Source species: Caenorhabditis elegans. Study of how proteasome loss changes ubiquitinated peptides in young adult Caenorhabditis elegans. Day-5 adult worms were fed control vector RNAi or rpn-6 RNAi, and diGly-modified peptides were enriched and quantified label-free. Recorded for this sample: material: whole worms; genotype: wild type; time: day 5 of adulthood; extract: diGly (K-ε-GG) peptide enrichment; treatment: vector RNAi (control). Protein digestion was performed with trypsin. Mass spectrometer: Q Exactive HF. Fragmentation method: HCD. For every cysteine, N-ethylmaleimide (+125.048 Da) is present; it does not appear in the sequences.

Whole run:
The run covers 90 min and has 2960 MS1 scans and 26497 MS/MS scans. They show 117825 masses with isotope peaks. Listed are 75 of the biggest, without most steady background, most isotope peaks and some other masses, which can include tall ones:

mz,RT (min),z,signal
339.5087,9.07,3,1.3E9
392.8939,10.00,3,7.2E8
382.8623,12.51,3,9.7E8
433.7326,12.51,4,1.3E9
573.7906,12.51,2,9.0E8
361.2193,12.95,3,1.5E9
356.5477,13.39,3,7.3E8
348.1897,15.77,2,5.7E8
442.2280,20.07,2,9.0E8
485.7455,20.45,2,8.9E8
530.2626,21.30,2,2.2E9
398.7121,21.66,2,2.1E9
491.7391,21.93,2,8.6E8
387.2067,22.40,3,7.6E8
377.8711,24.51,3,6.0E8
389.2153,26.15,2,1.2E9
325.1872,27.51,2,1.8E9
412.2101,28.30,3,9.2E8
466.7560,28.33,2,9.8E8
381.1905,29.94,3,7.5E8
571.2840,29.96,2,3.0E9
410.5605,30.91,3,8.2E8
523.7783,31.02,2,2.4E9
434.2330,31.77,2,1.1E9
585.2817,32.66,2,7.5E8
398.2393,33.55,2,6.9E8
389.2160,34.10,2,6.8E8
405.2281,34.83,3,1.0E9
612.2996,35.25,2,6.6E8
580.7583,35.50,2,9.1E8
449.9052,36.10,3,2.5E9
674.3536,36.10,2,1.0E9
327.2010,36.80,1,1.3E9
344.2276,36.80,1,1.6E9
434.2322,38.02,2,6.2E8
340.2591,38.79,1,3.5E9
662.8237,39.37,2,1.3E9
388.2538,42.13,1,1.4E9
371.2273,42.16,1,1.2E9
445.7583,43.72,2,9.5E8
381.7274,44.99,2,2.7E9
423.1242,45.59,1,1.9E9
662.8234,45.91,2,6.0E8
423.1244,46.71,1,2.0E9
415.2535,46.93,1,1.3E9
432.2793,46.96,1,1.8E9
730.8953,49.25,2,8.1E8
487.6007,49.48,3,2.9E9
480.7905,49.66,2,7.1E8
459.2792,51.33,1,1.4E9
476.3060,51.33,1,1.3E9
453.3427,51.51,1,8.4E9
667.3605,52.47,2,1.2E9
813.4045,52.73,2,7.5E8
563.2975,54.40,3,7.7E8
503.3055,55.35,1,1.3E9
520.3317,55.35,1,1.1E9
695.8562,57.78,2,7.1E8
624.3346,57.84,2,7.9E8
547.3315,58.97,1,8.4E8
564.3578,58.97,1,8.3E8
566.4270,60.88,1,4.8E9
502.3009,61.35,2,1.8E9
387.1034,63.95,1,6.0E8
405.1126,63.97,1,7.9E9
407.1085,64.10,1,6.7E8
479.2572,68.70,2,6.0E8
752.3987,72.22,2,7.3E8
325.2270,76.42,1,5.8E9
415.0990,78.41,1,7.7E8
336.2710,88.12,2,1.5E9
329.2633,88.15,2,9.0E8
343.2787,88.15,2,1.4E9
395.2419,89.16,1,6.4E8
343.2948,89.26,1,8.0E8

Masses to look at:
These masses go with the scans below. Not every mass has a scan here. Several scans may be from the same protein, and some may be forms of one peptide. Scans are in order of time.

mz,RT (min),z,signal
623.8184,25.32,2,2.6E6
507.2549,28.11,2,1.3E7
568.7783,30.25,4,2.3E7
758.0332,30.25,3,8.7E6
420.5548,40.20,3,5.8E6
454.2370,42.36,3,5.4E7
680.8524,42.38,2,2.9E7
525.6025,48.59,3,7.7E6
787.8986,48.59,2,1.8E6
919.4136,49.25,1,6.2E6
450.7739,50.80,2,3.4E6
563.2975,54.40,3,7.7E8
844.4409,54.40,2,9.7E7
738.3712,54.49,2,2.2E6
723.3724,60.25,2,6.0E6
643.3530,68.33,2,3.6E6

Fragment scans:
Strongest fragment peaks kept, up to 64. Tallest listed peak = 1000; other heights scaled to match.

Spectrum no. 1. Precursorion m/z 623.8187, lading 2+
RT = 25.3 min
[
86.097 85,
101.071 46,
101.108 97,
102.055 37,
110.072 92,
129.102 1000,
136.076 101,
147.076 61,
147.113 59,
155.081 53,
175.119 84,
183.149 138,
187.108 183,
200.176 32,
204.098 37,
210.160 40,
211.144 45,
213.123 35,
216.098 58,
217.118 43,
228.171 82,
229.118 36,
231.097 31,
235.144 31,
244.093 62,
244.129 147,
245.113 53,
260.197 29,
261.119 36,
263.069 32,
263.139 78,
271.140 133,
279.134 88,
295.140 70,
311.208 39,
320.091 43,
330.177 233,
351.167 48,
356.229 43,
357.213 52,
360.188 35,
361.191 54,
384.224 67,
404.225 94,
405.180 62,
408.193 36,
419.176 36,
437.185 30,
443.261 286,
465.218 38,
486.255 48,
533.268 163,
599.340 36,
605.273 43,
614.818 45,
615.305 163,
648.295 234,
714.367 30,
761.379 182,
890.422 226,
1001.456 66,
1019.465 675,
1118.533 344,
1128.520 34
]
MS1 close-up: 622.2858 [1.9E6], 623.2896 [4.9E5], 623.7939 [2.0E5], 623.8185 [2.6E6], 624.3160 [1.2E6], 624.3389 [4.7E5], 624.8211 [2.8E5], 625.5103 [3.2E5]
Potential peptides:
  KVEEIDESAAR | 99%
Peaks accounted for:
y1 175.12
y4 404.23
y5 533.27
y6 648.30
y7 761.38
y8 890.42
y9 1019.47
y10 1118.53
b2 228.17
b3 357.21
b4 486.26
b5 599.34
b6 714.37
y9-H2O 1001.46
b2-H2O 210.16
b2-NH3 211.14
a1 101.11
a2 200.18
precursor-H2O++ 614.82
precursor-NH3++ 615.31
VE internal 229.12
imm(L/I) 86.10
imm(E) 102.06

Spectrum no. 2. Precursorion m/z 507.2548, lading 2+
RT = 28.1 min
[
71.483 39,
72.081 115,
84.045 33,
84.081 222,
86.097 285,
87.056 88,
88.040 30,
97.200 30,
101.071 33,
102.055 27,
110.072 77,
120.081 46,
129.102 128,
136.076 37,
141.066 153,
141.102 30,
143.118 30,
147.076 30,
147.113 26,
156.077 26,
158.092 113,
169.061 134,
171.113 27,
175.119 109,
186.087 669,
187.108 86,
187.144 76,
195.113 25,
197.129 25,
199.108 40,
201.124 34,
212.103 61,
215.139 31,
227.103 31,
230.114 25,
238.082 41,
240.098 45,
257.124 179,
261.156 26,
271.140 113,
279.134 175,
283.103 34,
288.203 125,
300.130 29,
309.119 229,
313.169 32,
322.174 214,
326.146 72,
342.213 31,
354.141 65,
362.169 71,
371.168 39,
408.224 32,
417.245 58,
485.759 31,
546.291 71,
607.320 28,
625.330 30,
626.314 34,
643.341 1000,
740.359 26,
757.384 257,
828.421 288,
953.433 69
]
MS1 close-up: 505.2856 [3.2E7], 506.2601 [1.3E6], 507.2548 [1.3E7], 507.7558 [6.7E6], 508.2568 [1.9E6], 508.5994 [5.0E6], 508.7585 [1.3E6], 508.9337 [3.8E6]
Potential peptides:
  ANANPEELR | 99%
Peaks accounted for:
y1 175.12
y2 288.20
y3 417.25
y4 546.29
y5 643.34
y5++ 322.17
y6 757.38
y7 828.42
b2 186.09
b3 257.12
b4 371.17
y5-H2O 625.33
y5-NH3 626.31
y5-H2O++ 313.17
y6-NH3 740.36
b2-NH3 169.06
b3-NH3 240.10
b4-NH3 354.14
a2 158.09
PE-CO internal 199.11
NP internal 212.10
PE internal 227.10
NAN internal 300.13
imm(E-H2O) 84.05
imm(L/I) 86.10
imm(N) 87.06
imm(E) 102.06

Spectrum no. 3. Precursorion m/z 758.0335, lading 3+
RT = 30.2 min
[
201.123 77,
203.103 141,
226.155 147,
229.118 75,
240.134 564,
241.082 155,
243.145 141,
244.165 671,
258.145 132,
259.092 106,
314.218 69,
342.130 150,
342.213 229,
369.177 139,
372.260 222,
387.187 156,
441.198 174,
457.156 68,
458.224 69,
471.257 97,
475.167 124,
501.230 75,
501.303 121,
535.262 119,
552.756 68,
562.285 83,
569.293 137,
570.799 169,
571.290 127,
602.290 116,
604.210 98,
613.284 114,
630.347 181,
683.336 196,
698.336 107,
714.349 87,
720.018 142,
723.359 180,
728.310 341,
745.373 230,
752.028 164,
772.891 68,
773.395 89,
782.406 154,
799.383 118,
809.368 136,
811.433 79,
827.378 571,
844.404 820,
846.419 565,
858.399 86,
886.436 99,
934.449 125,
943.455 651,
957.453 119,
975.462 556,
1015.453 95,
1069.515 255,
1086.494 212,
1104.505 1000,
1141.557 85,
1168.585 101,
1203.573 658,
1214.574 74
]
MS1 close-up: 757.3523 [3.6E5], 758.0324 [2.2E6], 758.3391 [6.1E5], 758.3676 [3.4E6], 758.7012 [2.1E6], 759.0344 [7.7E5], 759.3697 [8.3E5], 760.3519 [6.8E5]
Potential peptides:
  [Acetyl]-SEKPEDVK[GG]VEETDEEKPK | 99%
Peaks accounted for:
y2 244.17
y3 372.26
y4 501.30
y5 630.35
y6 745.37
y7 846.42
y8 975.46
y9 1104.51
y9++ 552.76
y10 1203.57
y10++ 602.29
y11++ 723.36
y12++ 772.89
y15++ 943.46
b2 259.09
b3 387.19
b5 613.28
b6 728.31
b7 827.38
b8 1069.52
b8++ 535.26
b9 1168.59
y2-H2O 226.16
y8-H2O 957.45
y9-H2O 1086.49
y11-H2O++ 714.35
y15-H2O++ 934.45
b2-H2O 241.08
b3-H2O 369.18
b7-H2O 809.37
a7 799.38
precursor-H2O+++ 752.03
VE-CO internal 201.12
VE internal 229.12
EK-H2O internal 240.13
EK internal 258.15
VK[GG]-CO internal 314.22
PED internal 342.13
VK[GG] internal 342.21
PEDV internal 441.20
K[GG]VE internal 471.26
EETD internal 475.17
PEDVK[GG] internal 683.34
PEDVK[GG]V internal 782.41
y12++ 13C 773.40

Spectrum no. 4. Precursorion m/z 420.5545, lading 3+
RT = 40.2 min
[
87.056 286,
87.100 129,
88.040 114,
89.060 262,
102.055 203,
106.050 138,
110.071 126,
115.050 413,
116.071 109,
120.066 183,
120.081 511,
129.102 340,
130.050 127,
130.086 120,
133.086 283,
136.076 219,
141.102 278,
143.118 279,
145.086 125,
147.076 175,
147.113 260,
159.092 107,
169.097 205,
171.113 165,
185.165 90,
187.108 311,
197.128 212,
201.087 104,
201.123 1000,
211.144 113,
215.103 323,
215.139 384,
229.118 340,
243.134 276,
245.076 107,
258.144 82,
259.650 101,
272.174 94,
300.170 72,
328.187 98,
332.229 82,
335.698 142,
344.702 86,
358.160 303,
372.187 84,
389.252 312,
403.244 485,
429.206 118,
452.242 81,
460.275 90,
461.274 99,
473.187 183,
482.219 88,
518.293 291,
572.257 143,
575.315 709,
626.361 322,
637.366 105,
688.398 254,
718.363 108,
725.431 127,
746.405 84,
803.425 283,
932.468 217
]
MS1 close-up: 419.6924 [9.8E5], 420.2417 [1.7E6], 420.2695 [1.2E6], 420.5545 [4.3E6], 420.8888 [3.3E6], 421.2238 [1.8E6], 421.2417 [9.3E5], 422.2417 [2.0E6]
Potential peptides:
  VDIEDIGEK[GG]K | 99%
Peaks accounted for:
y1 147.11
y2 389.25
y3 518.29
y3++ 259.65
y4 575.32
y5 688.40
y5++ 344.70
y6 803.43
y7 932.47
b2 215.10
b3 328.19
b5 572.26
y1-H2O 129.10
y1-NH3 130.09
y5-H2O++ 335.70
a2 187.11
DIE internal 358.16
GEK[GG] internal 429.21
DIED internal 473.19
imm(D) 88.04
imm(E) 102.06

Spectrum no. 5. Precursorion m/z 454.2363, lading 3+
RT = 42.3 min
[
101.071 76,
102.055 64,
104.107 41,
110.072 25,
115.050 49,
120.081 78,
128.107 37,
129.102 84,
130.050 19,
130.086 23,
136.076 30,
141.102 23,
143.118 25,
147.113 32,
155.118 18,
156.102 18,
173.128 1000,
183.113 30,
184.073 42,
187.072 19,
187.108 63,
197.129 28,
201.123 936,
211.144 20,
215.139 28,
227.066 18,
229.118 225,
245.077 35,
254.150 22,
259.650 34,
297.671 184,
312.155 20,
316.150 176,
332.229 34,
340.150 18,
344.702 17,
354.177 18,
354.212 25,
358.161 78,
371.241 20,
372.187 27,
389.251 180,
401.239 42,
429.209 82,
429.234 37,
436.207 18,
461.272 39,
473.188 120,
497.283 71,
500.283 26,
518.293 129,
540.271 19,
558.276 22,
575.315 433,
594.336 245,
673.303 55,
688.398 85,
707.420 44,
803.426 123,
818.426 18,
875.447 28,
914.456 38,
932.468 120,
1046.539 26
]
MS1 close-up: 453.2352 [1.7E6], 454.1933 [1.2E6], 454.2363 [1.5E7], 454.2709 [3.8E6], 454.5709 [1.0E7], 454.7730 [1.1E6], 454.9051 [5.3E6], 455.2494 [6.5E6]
Relative to scan 4, this peptide measures about 101.05 Da heavier. Recurring here: that scan's y2, y3, y3++, y4, y5, y5++, y6 and y7. Shifted by that mass: scan 4's b2 to 316.15 (b3 here), b3 to 429.23 (b4 here), b5 to 673.30 (b6 here).
Potential peptides:
  TVDIEDIGEK[GG]K | 99%
Peaks accounted for:
y1 147.11
y2 389.25
y3 518.29
y3++ 259.65
y4 575.32
y5 688.40
y5++ 344.70
y6 803.43
y7 932.47
b2 201.12
b3 316.15
b4 429.23
b5 558.28
b6 673.30
y1-H2O 129.10
y1-NH3 130.09
y2-H2O 371.24
y3-H2O 500.28
y7-H2O 914.46
b2-H2O 183.11
b5-H2O 540.27
a2 173.13
a4 401.24
GE internal 187.07
ED-H2O internal 227.07
DI internal 229.12
ED internal 245.08
DIE-H2O internal 340.15
EK[GG]-H2O internal 354.18
DIE internal 358.16
EK[GG] internal 372.19
GEK[GG] internal 429.21
DIED internal 473.19
imm(E) 102.06

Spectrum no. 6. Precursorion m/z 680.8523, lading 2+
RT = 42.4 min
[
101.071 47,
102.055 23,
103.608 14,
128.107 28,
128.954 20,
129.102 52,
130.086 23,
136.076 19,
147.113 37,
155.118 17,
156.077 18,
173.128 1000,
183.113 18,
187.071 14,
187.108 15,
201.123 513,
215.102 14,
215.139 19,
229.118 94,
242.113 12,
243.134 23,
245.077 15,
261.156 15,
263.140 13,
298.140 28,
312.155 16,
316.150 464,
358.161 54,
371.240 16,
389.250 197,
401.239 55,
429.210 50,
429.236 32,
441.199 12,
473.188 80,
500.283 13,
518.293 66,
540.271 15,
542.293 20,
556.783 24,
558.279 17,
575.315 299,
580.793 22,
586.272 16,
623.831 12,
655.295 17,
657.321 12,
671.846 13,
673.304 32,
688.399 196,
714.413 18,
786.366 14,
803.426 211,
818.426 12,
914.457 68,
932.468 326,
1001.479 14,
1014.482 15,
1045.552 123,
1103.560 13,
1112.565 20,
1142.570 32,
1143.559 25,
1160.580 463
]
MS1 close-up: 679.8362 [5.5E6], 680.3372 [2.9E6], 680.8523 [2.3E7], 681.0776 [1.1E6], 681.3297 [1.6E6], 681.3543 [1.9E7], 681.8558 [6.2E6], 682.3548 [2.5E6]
Same neutral mass as scan 5, at another charge and at about the same time. The peaks in common include that scan's b6, y1, y2, y3, y4, y5, y6 and y7.
Potential peptides:
  TVDIEDIGEK[GG]K | 99%
Peaks accounted for:
y1 147.11
y2 389.25
y3 518.29
y4 575.32
y5 688.40
y6 803.43
y7 932.47
y8 1045.55
y9 1160.58
y9++ 580.79
b2 201.12
b3 316.15
b4 429.24
b5 558.28
b6 673.30
y1-H2O 129.10
y1-NH3 130.09
y2-H2O 371.24
y3-H2O 500.28
y7-H2O 914.46
y9-H2O 1142.57
y9-NH3 1143.56
b2-H2O 183.11
b3-H2O 298.14
b5-H2O 540.27
b6-H2O 655.30
a2 173.13
a4 401.24
precursor-H2O++ 671.85
GE internal 187.07
VD-CO internal 187.11
VD internal 215.10
IE-CO internal 215.14
DI internal 229.12
IE internal 243.13
ED internal 245.08
DIE internal 358.16
GEK[GG] internal 429.21
DIED internal 473.19
IGEK[GG] internal 542.29
imm(E) 102.06

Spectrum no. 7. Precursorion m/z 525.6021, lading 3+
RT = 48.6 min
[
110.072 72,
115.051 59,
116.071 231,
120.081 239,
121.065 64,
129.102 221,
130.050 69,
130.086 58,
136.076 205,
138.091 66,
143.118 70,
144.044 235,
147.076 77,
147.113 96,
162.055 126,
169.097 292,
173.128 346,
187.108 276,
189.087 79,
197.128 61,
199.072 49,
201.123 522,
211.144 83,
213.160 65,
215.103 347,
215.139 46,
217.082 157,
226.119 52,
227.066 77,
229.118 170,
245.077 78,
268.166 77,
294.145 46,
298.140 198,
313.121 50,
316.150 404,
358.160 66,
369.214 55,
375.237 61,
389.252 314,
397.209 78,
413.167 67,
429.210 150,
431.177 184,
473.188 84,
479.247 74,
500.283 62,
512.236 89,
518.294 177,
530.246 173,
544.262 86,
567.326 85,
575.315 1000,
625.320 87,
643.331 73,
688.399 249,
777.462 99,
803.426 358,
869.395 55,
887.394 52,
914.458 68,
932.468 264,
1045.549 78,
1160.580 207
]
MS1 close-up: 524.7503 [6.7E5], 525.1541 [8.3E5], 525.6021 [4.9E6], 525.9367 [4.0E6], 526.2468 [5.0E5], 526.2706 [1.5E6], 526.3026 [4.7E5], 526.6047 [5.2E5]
Compared with scan 6, the neutral mass is about 214.09 Da heavier. Recurring here: scan 6's y2, y3, y4, y5, y6, y7, y8 and y9. Moved by the same mass: scan 6's b3 to 530.25 (b5 here), b4 to 643.33 (b6 here), b6 to 887.39 (b8 here).
Potential peptides:
  VDTVDIEDIGEK[GG]K | 99%
Peaks accounted for:
y1 147.11
y2 389.25
y3 518.29
y4 575.32
y5 688.40
y6 803.43
y7 932.47
y8 1045.55
y9 1160.58
b2 215.10
b3 316.15
b5 530.25
b6 643.33
b8 887.39
y1-H2O 129.10
y1-NH3 130.09
y3-H2O 500.28
y7-H2O 914.46
b3-H2O 298.14
b4-H2O 397.21
b5-H2O 512.24
b6-H2O 625.32
b8-H2O 869.40
a2 187.11
TV-CO internal 173.13
DT-CO internal 189.09
DT-H2O internal 199.07
TV internal 201.12
DT internal 217.08
ED-H2O internal 227.07
DI internal 229.12
ED internal 245.08
DIE internal 358.16
GEK[GG] internal 429.21
DTVD internal 431.18
DIED internal 473.19

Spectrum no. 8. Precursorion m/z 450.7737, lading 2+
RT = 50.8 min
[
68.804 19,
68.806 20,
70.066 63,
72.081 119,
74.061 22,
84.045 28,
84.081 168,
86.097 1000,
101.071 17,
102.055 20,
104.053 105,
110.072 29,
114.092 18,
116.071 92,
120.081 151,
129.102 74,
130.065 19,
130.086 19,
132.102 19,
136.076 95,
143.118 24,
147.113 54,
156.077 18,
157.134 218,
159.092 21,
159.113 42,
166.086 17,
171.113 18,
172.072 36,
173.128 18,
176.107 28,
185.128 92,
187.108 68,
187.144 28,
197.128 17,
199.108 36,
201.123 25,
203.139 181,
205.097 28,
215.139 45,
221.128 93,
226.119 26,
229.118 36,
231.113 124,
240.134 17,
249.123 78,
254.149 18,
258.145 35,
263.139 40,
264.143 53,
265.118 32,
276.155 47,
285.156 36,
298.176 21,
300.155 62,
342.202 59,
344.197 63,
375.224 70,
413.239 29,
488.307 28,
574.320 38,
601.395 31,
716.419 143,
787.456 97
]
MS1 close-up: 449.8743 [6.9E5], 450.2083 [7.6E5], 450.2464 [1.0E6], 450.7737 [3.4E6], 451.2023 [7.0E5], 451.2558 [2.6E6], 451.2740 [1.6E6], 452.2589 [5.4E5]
Potential peptides:
  LADLIVEK | 99%
Peaks accounted for:
y1 147.11
y2 276.16
y3 375.22
y4 488.31
y5 601.40
y6 716.42
y7 787.46
b2 185.13
b3 300.16
b4 413.24
y1-H2O 129.10
y1-NH3 130.09
y2-H2O 258.15
a2 157.13
DL-CO internal 201.12
DL internal 229.12
DLI internal 342.20
imm(V) 72.08
imm(E-H2O) 84.05
imm(K-NH3) 84.08
imm(L/I) 86.10
imm(E) 102.06

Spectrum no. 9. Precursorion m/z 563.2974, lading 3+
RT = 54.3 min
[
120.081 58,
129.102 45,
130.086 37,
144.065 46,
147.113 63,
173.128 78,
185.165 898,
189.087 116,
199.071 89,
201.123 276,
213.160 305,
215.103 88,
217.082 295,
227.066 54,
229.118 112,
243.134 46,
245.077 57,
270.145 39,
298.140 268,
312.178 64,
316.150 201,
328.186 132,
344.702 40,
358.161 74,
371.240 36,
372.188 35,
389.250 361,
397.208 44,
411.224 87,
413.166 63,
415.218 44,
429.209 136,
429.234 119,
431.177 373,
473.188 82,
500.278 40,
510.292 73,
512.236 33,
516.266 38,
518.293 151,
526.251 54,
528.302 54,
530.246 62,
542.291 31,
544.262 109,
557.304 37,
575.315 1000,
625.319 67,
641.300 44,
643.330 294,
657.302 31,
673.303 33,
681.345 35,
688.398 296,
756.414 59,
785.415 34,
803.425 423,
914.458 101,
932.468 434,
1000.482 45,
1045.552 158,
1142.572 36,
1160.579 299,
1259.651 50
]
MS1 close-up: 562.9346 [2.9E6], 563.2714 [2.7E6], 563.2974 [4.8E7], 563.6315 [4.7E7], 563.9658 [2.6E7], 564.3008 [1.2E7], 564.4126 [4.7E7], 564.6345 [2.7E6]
Relative to scan 7, the neutral mass is about 113.09 Da heavier. Recurring here: scan 7's y2, y3, y4, y5, y6, y7, y8 and y9. Moved by the same mass: scan 7's b2 to 328.19 (b3 here), b3 to 429.23 (b4 here), b5 to 643.33 (b6 here), b6 to 756.41 (b7 here), b8 to 1000.48 (b9 here).
Potential peptides:
  IVDTVDIEDIGEK[GG]K | 99%
Peaks accounted for:
y1 147.11
y2 389.25
y3 518.29
y4 575.32
y5 688.40
y5++ 344.70
y6 803.43
y7 932.47
y8 1045.55
y9 1160.58
y10 1259.65
b2 213.16
b3 328.19
b4 429.23
b5 528.30
b6 643.33
b7 756.41
b9 1000.48
y1-H2O 129.10
y1-NH3 130.09
y2-H2O 371.24
y3-H2O 500.28
y4-H2O 557.30
y6-H2O 785.42
y7-H2O 914.46
y9-H2O 1142.57
b4-H2O 411.22
b5-H2O 510.29
b6-H2O 625.32
a2 185.17
TV-CO internal 173.13
DT-CO internal 189.09
DT-H2O internal 199.07
TV internal 201.12
VD internal 215.10
DT internal 217.08
ED-H2O internal 227.07
DI internal 229.12
IE internal 243.13
ED internal 245.08
VDT-H2O internal 298.14
VDT internal 316.15
DIE internal 358.16
EK[GG] internal 372.19
VDTV internal 415.22
GEK[GG] internal 429.21
DTVD internal 431.18
DIED internal 473.19
IGEK[GG] internal 542.29

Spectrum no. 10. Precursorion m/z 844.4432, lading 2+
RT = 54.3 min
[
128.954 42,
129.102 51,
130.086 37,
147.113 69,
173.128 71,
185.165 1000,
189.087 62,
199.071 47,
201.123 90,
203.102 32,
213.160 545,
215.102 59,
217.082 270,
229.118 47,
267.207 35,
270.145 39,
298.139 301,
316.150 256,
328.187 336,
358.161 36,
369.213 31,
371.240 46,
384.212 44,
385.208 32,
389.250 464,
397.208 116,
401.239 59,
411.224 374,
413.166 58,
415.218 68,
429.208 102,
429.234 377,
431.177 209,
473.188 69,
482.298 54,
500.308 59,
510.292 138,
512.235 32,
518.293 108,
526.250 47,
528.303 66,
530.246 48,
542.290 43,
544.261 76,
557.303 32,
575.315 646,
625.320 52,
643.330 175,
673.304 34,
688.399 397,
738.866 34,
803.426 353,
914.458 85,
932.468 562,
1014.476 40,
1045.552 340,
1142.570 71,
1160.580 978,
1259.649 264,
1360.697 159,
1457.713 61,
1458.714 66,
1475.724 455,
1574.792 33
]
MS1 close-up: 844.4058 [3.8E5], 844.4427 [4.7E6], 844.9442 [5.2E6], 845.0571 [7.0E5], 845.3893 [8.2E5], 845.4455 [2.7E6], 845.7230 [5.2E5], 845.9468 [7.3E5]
The same neutral mass as scan 9, at another charge and at about the same time. Shared peaks include scan 9's y3, y4, y5, y6, y7, y8, y9 and y10.
Potential peptides:
  IVDTVDIEDIGEK[GG]K | 99%
Peaks accounted for:
y1 147.11
y2 389.25
y3 518.29
y4 575.32
y5 688.40
y6 803.43
y7 932.47
y8 1045.55
y9 1160.58
y10 1259.65
y11 1360.70
y12 1475.72
y13 1574.79
b2 213.16
b3 328.19
b4 429.23
b5 528.30
b6 643.33
y1-H2O 129.10
y1-NH3 130.09
y2-H2O 371.24
y4-H2O 557.30
y7-H2O 914.46
y9-H2O 1142.57
y12-H2O 1457.71
b4-H2O 411.22
b5-H2O 510.29
b6-H2O 625.32
a2 185.17
a4 401.24
a5 500.31
TV-CO internal 173.13
DT-CO internal 189.09
DT-H2O internal 199.07
TV internal 201.12
VD internal 215.10
DT internal 217.08
DI internal 229.12
VDT-H2O internal 298.14
VDT internal 316.15
DIE internal 358.16
VDTV internal 415.22
GEK[GG] internal 429.21
DTVD internal 431.18
DIED internal 473.19
IGEK[GG] internal 542.29
y12-H2O 13C 1458.71

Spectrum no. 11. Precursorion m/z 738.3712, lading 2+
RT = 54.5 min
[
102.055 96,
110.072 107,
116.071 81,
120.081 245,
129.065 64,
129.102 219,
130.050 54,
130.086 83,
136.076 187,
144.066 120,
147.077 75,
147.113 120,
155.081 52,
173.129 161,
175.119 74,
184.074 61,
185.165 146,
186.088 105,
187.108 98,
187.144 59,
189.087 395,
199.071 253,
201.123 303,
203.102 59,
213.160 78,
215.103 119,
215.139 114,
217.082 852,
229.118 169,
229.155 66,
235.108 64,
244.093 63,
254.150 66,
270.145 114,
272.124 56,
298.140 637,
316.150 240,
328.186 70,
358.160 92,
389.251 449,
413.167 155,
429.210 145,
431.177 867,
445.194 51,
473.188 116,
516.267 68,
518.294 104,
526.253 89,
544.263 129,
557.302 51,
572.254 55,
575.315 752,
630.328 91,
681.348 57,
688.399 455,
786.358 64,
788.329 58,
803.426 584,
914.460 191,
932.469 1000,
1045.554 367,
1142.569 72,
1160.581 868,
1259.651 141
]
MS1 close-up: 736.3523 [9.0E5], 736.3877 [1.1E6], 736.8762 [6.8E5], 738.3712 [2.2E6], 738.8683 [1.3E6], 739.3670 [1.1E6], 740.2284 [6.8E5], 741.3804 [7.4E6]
Compared with scan 7, this peptide measures about 99.06 Da lighter. Shared peaks include that scan's y2, y3, y4, y5, y6, y7, y8 and y9. Moved by the same mass: that scan's b5 to 431.18 (b4 here), b6 to 544.26 (b5 here), b8 to 788.33 (b7 here).
Potential peptides:
  DTVDIEDIGEK[GG]K | 90%
Peaks accounted for:
y1 147.11
y2 389.25
y3 518.29
y4 575.32
y5 688.40
y6 803.43
y7 932.47
y8 1045.55
y9 1160.58
y10 1259.65
y10++ 630.33
b2 217.08
b3 316.15
b4 431.18
b5 544.26
b7 788.33
y1-H2O 129.10
y1-NH3 130.09
y4-H2O 557.30
y7-H2O 914.46
y9-H2O 1142.57
b2-H2O 199.07
b3-H2O 298.14
b4-H2O 413.17
b5-H2O 526.25
a2 189.09
a5 516.27
TV-CO internal 173.13
VD-CO internal 187.11
TV internal 201.12
VD internal 215.10
DI internal 229.12
VDI internal 328.19
DIE internal 358.16
GEK[GG] internal 429.21
DIED internal 473.19
imm(E) 102.06

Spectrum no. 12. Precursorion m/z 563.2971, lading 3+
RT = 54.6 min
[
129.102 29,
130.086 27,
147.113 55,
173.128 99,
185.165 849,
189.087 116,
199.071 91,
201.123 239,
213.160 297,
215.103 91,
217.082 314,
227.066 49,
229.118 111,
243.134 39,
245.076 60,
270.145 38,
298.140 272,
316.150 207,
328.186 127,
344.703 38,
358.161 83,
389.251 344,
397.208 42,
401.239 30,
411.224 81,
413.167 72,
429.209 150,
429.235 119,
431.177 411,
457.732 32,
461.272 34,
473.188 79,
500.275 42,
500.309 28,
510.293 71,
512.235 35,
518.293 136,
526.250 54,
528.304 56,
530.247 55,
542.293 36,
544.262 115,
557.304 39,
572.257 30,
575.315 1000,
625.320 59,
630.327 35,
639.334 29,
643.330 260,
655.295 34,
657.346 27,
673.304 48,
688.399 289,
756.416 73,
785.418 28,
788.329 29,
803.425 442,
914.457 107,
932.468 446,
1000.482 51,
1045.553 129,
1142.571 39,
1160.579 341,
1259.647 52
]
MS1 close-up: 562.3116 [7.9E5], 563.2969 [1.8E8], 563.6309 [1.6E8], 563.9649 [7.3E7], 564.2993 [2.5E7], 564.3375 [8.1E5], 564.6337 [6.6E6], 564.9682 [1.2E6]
Same precursor as scan 9 and at about the same time. Recurring here: scan 9's y4, y5, y5++, y6, y7, y8, y9 and y10.
Potential peptides:
  IVDTVDIEDIGEK[GG]K | 99%
Peaks accounted for:
y1 147.11
y2 389.25
y3 518.29
y4 575.32
y5 688.40
y5++ 344.70
y6 803.43
y7 932.47
y8 1045.55
y9 1160.58
y10 1259.65
y10++ 630.33
b2 213.16
b3 328.19
b4 429.24
b5 528.30
b6 643.33
b7 756.42
b9 1000.48
y1-H2O 129.10
y1-NH3 130.09
y4-H2O 557.30
y6-H2O 785.42
y7-H2O 914.46
y7-H2O++ 457.73
y9-H2O 1142.57
b4-H2O 411.22
b5-H2O 510.29
b6-H2O 625.32
a2 185.17
a4 401.24
a5 500.31
TV-CO internal 173.13
DT-CO internal 189.09
DT-H2O internal 199.07
TV internal 201.12
VD internal 215.10
DT internal 217.08
ED-H2O internal 227.07
DI internal 229.12
IE internal 243.13
ED internal 245.08
VDT-H2O internal 298.14
VDT internal 316.15
DIE internal 358.16
GEK[GG] internal 429.21
DTVD internal 431.18
DIED internal 473.19
IGEK[GG] internal 542.29

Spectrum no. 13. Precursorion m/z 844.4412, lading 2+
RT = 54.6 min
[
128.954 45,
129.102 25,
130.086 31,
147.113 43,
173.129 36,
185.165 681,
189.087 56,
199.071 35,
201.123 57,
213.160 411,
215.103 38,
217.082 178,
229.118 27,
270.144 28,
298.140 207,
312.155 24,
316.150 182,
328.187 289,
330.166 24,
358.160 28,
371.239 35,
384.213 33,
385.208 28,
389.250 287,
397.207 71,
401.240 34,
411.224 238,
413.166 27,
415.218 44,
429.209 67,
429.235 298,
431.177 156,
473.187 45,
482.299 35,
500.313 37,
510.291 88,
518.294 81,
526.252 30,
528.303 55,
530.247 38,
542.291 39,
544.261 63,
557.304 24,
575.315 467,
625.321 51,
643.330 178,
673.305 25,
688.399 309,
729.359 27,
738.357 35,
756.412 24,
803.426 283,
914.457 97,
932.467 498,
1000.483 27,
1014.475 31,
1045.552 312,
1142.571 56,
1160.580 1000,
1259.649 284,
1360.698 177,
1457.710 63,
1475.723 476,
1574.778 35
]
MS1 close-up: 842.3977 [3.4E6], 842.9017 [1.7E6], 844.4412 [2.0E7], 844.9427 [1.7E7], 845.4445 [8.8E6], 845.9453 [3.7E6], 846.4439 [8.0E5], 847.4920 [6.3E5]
The same neutral mass as scan 12, in a different charge state and at about the same time. The peaks in common include scan 12's y3, y4, y5, y6, y7, y8, y9 and y10.
Potential peptides:
  IVDTVDIEDIGEK[GG]K | 99%
Peaks accounted for:
y1 147.11
y2 389.25
y3 518.29
y4 575.32
y5 688.40
y6 803.43
y7 932.47
y8 1045.55
y9 1160.58
y10 1259.65
y11 1360.70
y12 1475.72
y13 1574.78
b2 213.16
b3 328.19
b4 429.24
b5 528.30
b6 643.33
b7 756.41
b9 1000.48
y1-H2O 129.10
y1-NH3 130.09
y2-H2O 371.24
y4-H2O 557.30
y7-H2O 914.46
y9-H2O 1142.57
y12-H2O 1457.71
y12-H2O++ 729.36
b4-H2O 411.22
b5-H2O 510.29
b6-H2O 625.32
a2 185.17
a4 401.24
TV-CO internal 173.13
DT-CO internal 189.09
DT-H2O internal 199.07
TV internal 201.12
VD internal 215.10
DT internal 217.08
DI internal 229.12
VDT-H2O internal 298.14
VDT internal 316.15
DIE internal 358.16
VDTV internal 415.22
GEK[GG] internal 429.21
DTVD internal 431.18
DIED internal 473.19
IGEK[GG] internal 542.29

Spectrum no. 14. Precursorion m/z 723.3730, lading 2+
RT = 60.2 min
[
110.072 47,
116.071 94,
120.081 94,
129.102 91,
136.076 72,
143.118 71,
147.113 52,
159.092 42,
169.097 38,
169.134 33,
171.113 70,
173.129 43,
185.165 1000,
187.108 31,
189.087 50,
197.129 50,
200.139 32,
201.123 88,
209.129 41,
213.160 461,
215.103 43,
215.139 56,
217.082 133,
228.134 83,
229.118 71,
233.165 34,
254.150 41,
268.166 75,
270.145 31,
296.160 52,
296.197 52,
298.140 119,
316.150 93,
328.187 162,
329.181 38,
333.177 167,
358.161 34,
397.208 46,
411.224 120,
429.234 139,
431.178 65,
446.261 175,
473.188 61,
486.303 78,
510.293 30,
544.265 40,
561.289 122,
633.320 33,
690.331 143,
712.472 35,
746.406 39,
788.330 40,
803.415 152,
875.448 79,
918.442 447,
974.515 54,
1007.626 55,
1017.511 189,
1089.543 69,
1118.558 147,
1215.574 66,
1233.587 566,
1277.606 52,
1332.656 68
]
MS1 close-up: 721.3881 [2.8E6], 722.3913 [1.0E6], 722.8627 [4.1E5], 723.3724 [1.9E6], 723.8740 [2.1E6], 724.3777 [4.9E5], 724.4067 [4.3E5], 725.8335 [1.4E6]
Compared with scan 13, the neutral mass is about 242.14 Da lighter. Recurring here: that scan's b2, b3, b4 and y1. Moved by the same mass: that scan's y4 to 333.18 (y3 here), y5 to 446.26 (y4 here), y6 to 561.29 (y5 here), y7 to 690.33 (y6 here), y8 to 803.42 (y7 here).
Potential peptides:
  IVDTVDIEDIGEK | 99%
Peaks accounted for:
y1 147.11
y3 333.18
y4 446.26
y5 561.29
y6 690.33
y7 803.42
y8 918.44
y9 1017.51
y10 1118.56
y11 1233.59
y12 1332.66
b2 213.16
b3 328.19
b4 429.23
y1-H2O 129.10
y3-NH3 316.15
y5-NH3 544.27
y11-H2O 1215.57
b4-H2O 411.22
b5-H2O 510.29
a2 185.17
IG-CO internal 143.12
IG internal 171.11
TV-CO internal 173.13
VD-CO internal 187.11
DT-CO internal 189.09
TV internal 201.12
VD internal 215.10
DT internal 217.08
DI internal 229.12
DIE internal 358.16
DTVD internal 431.18
DIED internal 473.19

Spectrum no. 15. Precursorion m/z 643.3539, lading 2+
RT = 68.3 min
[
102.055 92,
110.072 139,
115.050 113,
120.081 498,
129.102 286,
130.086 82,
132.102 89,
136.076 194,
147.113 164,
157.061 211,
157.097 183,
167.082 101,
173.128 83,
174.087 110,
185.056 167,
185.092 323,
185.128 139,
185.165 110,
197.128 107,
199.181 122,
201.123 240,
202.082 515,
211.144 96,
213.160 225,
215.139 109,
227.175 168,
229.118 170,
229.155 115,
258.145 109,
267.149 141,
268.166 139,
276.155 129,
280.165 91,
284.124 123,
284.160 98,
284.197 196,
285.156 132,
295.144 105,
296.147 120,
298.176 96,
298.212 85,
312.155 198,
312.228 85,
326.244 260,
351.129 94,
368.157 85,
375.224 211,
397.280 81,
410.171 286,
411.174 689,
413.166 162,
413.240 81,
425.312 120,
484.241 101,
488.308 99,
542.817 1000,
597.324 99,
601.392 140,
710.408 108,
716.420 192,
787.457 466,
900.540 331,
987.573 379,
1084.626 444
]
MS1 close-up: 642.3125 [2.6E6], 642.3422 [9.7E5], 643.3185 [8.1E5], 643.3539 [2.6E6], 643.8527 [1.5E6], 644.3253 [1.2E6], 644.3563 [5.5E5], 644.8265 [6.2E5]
Against scan 8, the neutral mass is about 385.16 Da heavier. Recurring here: that scan's y1, y2, y3, y4, y5, y6 and y7.
Potential peptides:
  SNPSLADLIVEK | 99%
Peaks accounted for:
y1 147.11
y2 276.16
y3 375.22
y4 488.31
y5 601.39
y6 716.42
y7 787.46
y8 900.54
y9 987.57
y10 1084.63
y10++ 542.82
b2 202.08
y1-H2O 129.10
y1-NH3 130.09
y2-H2O 258.15
b2-NH3 185.06
b4-H2O 368.16
a2 174.09
PSL-H2O internal 280.17
PSL internal 298.18
LIV internal 326.24
LADL internal 413.24
PSLAD internal 484.24
PSLADL internal 597.32
imm(E) 102.06

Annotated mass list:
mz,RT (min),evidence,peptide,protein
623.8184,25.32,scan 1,KVEEIDESAAR,F58F12.1
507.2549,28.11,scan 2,ANANPEELR,F58F12.1
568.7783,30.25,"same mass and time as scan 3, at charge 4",[Acetyl]-SEKPEDVK[GG]VEETDEEKPK,BSD domain-containing protein (Q965R9)
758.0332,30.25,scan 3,[Acetyl]-SEKPEDVK[GG]VEETDEEKPK,BSD domain-containing protein (Q965R9)
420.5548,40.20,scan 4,VDIEDIGEK[GG]K,klp-17
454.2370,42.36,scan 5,TVDIEDIGEK[GG]K,klp-17
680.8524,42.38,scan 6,TVDIEDIGEK[GG]K,klp-17
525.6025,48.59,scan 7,VDTVDIEDIGEK[GG]K,klp-17
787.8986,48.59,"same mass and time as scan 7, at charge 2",VDTVDIEDIGEK[GG]K,klp-17
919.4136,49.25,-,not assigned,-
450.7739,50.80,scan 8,LADLIVEK,pygl-1
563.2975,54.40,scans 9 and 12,IVDTVDIEDIGEK[GG]K,klp-17
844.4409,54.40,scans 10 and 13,IVDTVDIEDIGEK[GG]K,klp-17
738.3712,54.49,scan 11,DTVDIEDIGEK[GG]K,klp-17
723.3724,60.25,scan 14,IVDTVDIEDIGEK,klp-17
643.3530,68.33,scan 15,SNPSLADLIVEK,pygl-1

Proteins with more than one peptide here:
- Scans 1 and 2: 2 peptides of ATP synthase subunit delta, mitochondrial (F58F12.1, Q09544). These scans cover residues 24-32 and 114-124 of its 163 residues.
- Scans 4, 5, 6, 7, 9, 10, 11, 12, 13 and 14: 6 peptides of Kinesin like protein (klp-17, Q9NL51). These scans cover residues 82-95 of its 605 residues.
- Scans 8 and 15: 2 peptides of Alpha-1,4 glucan phosphorylase (pygl-1, Q9N5U1). These scans cover residues 533-544 of its 882 residues.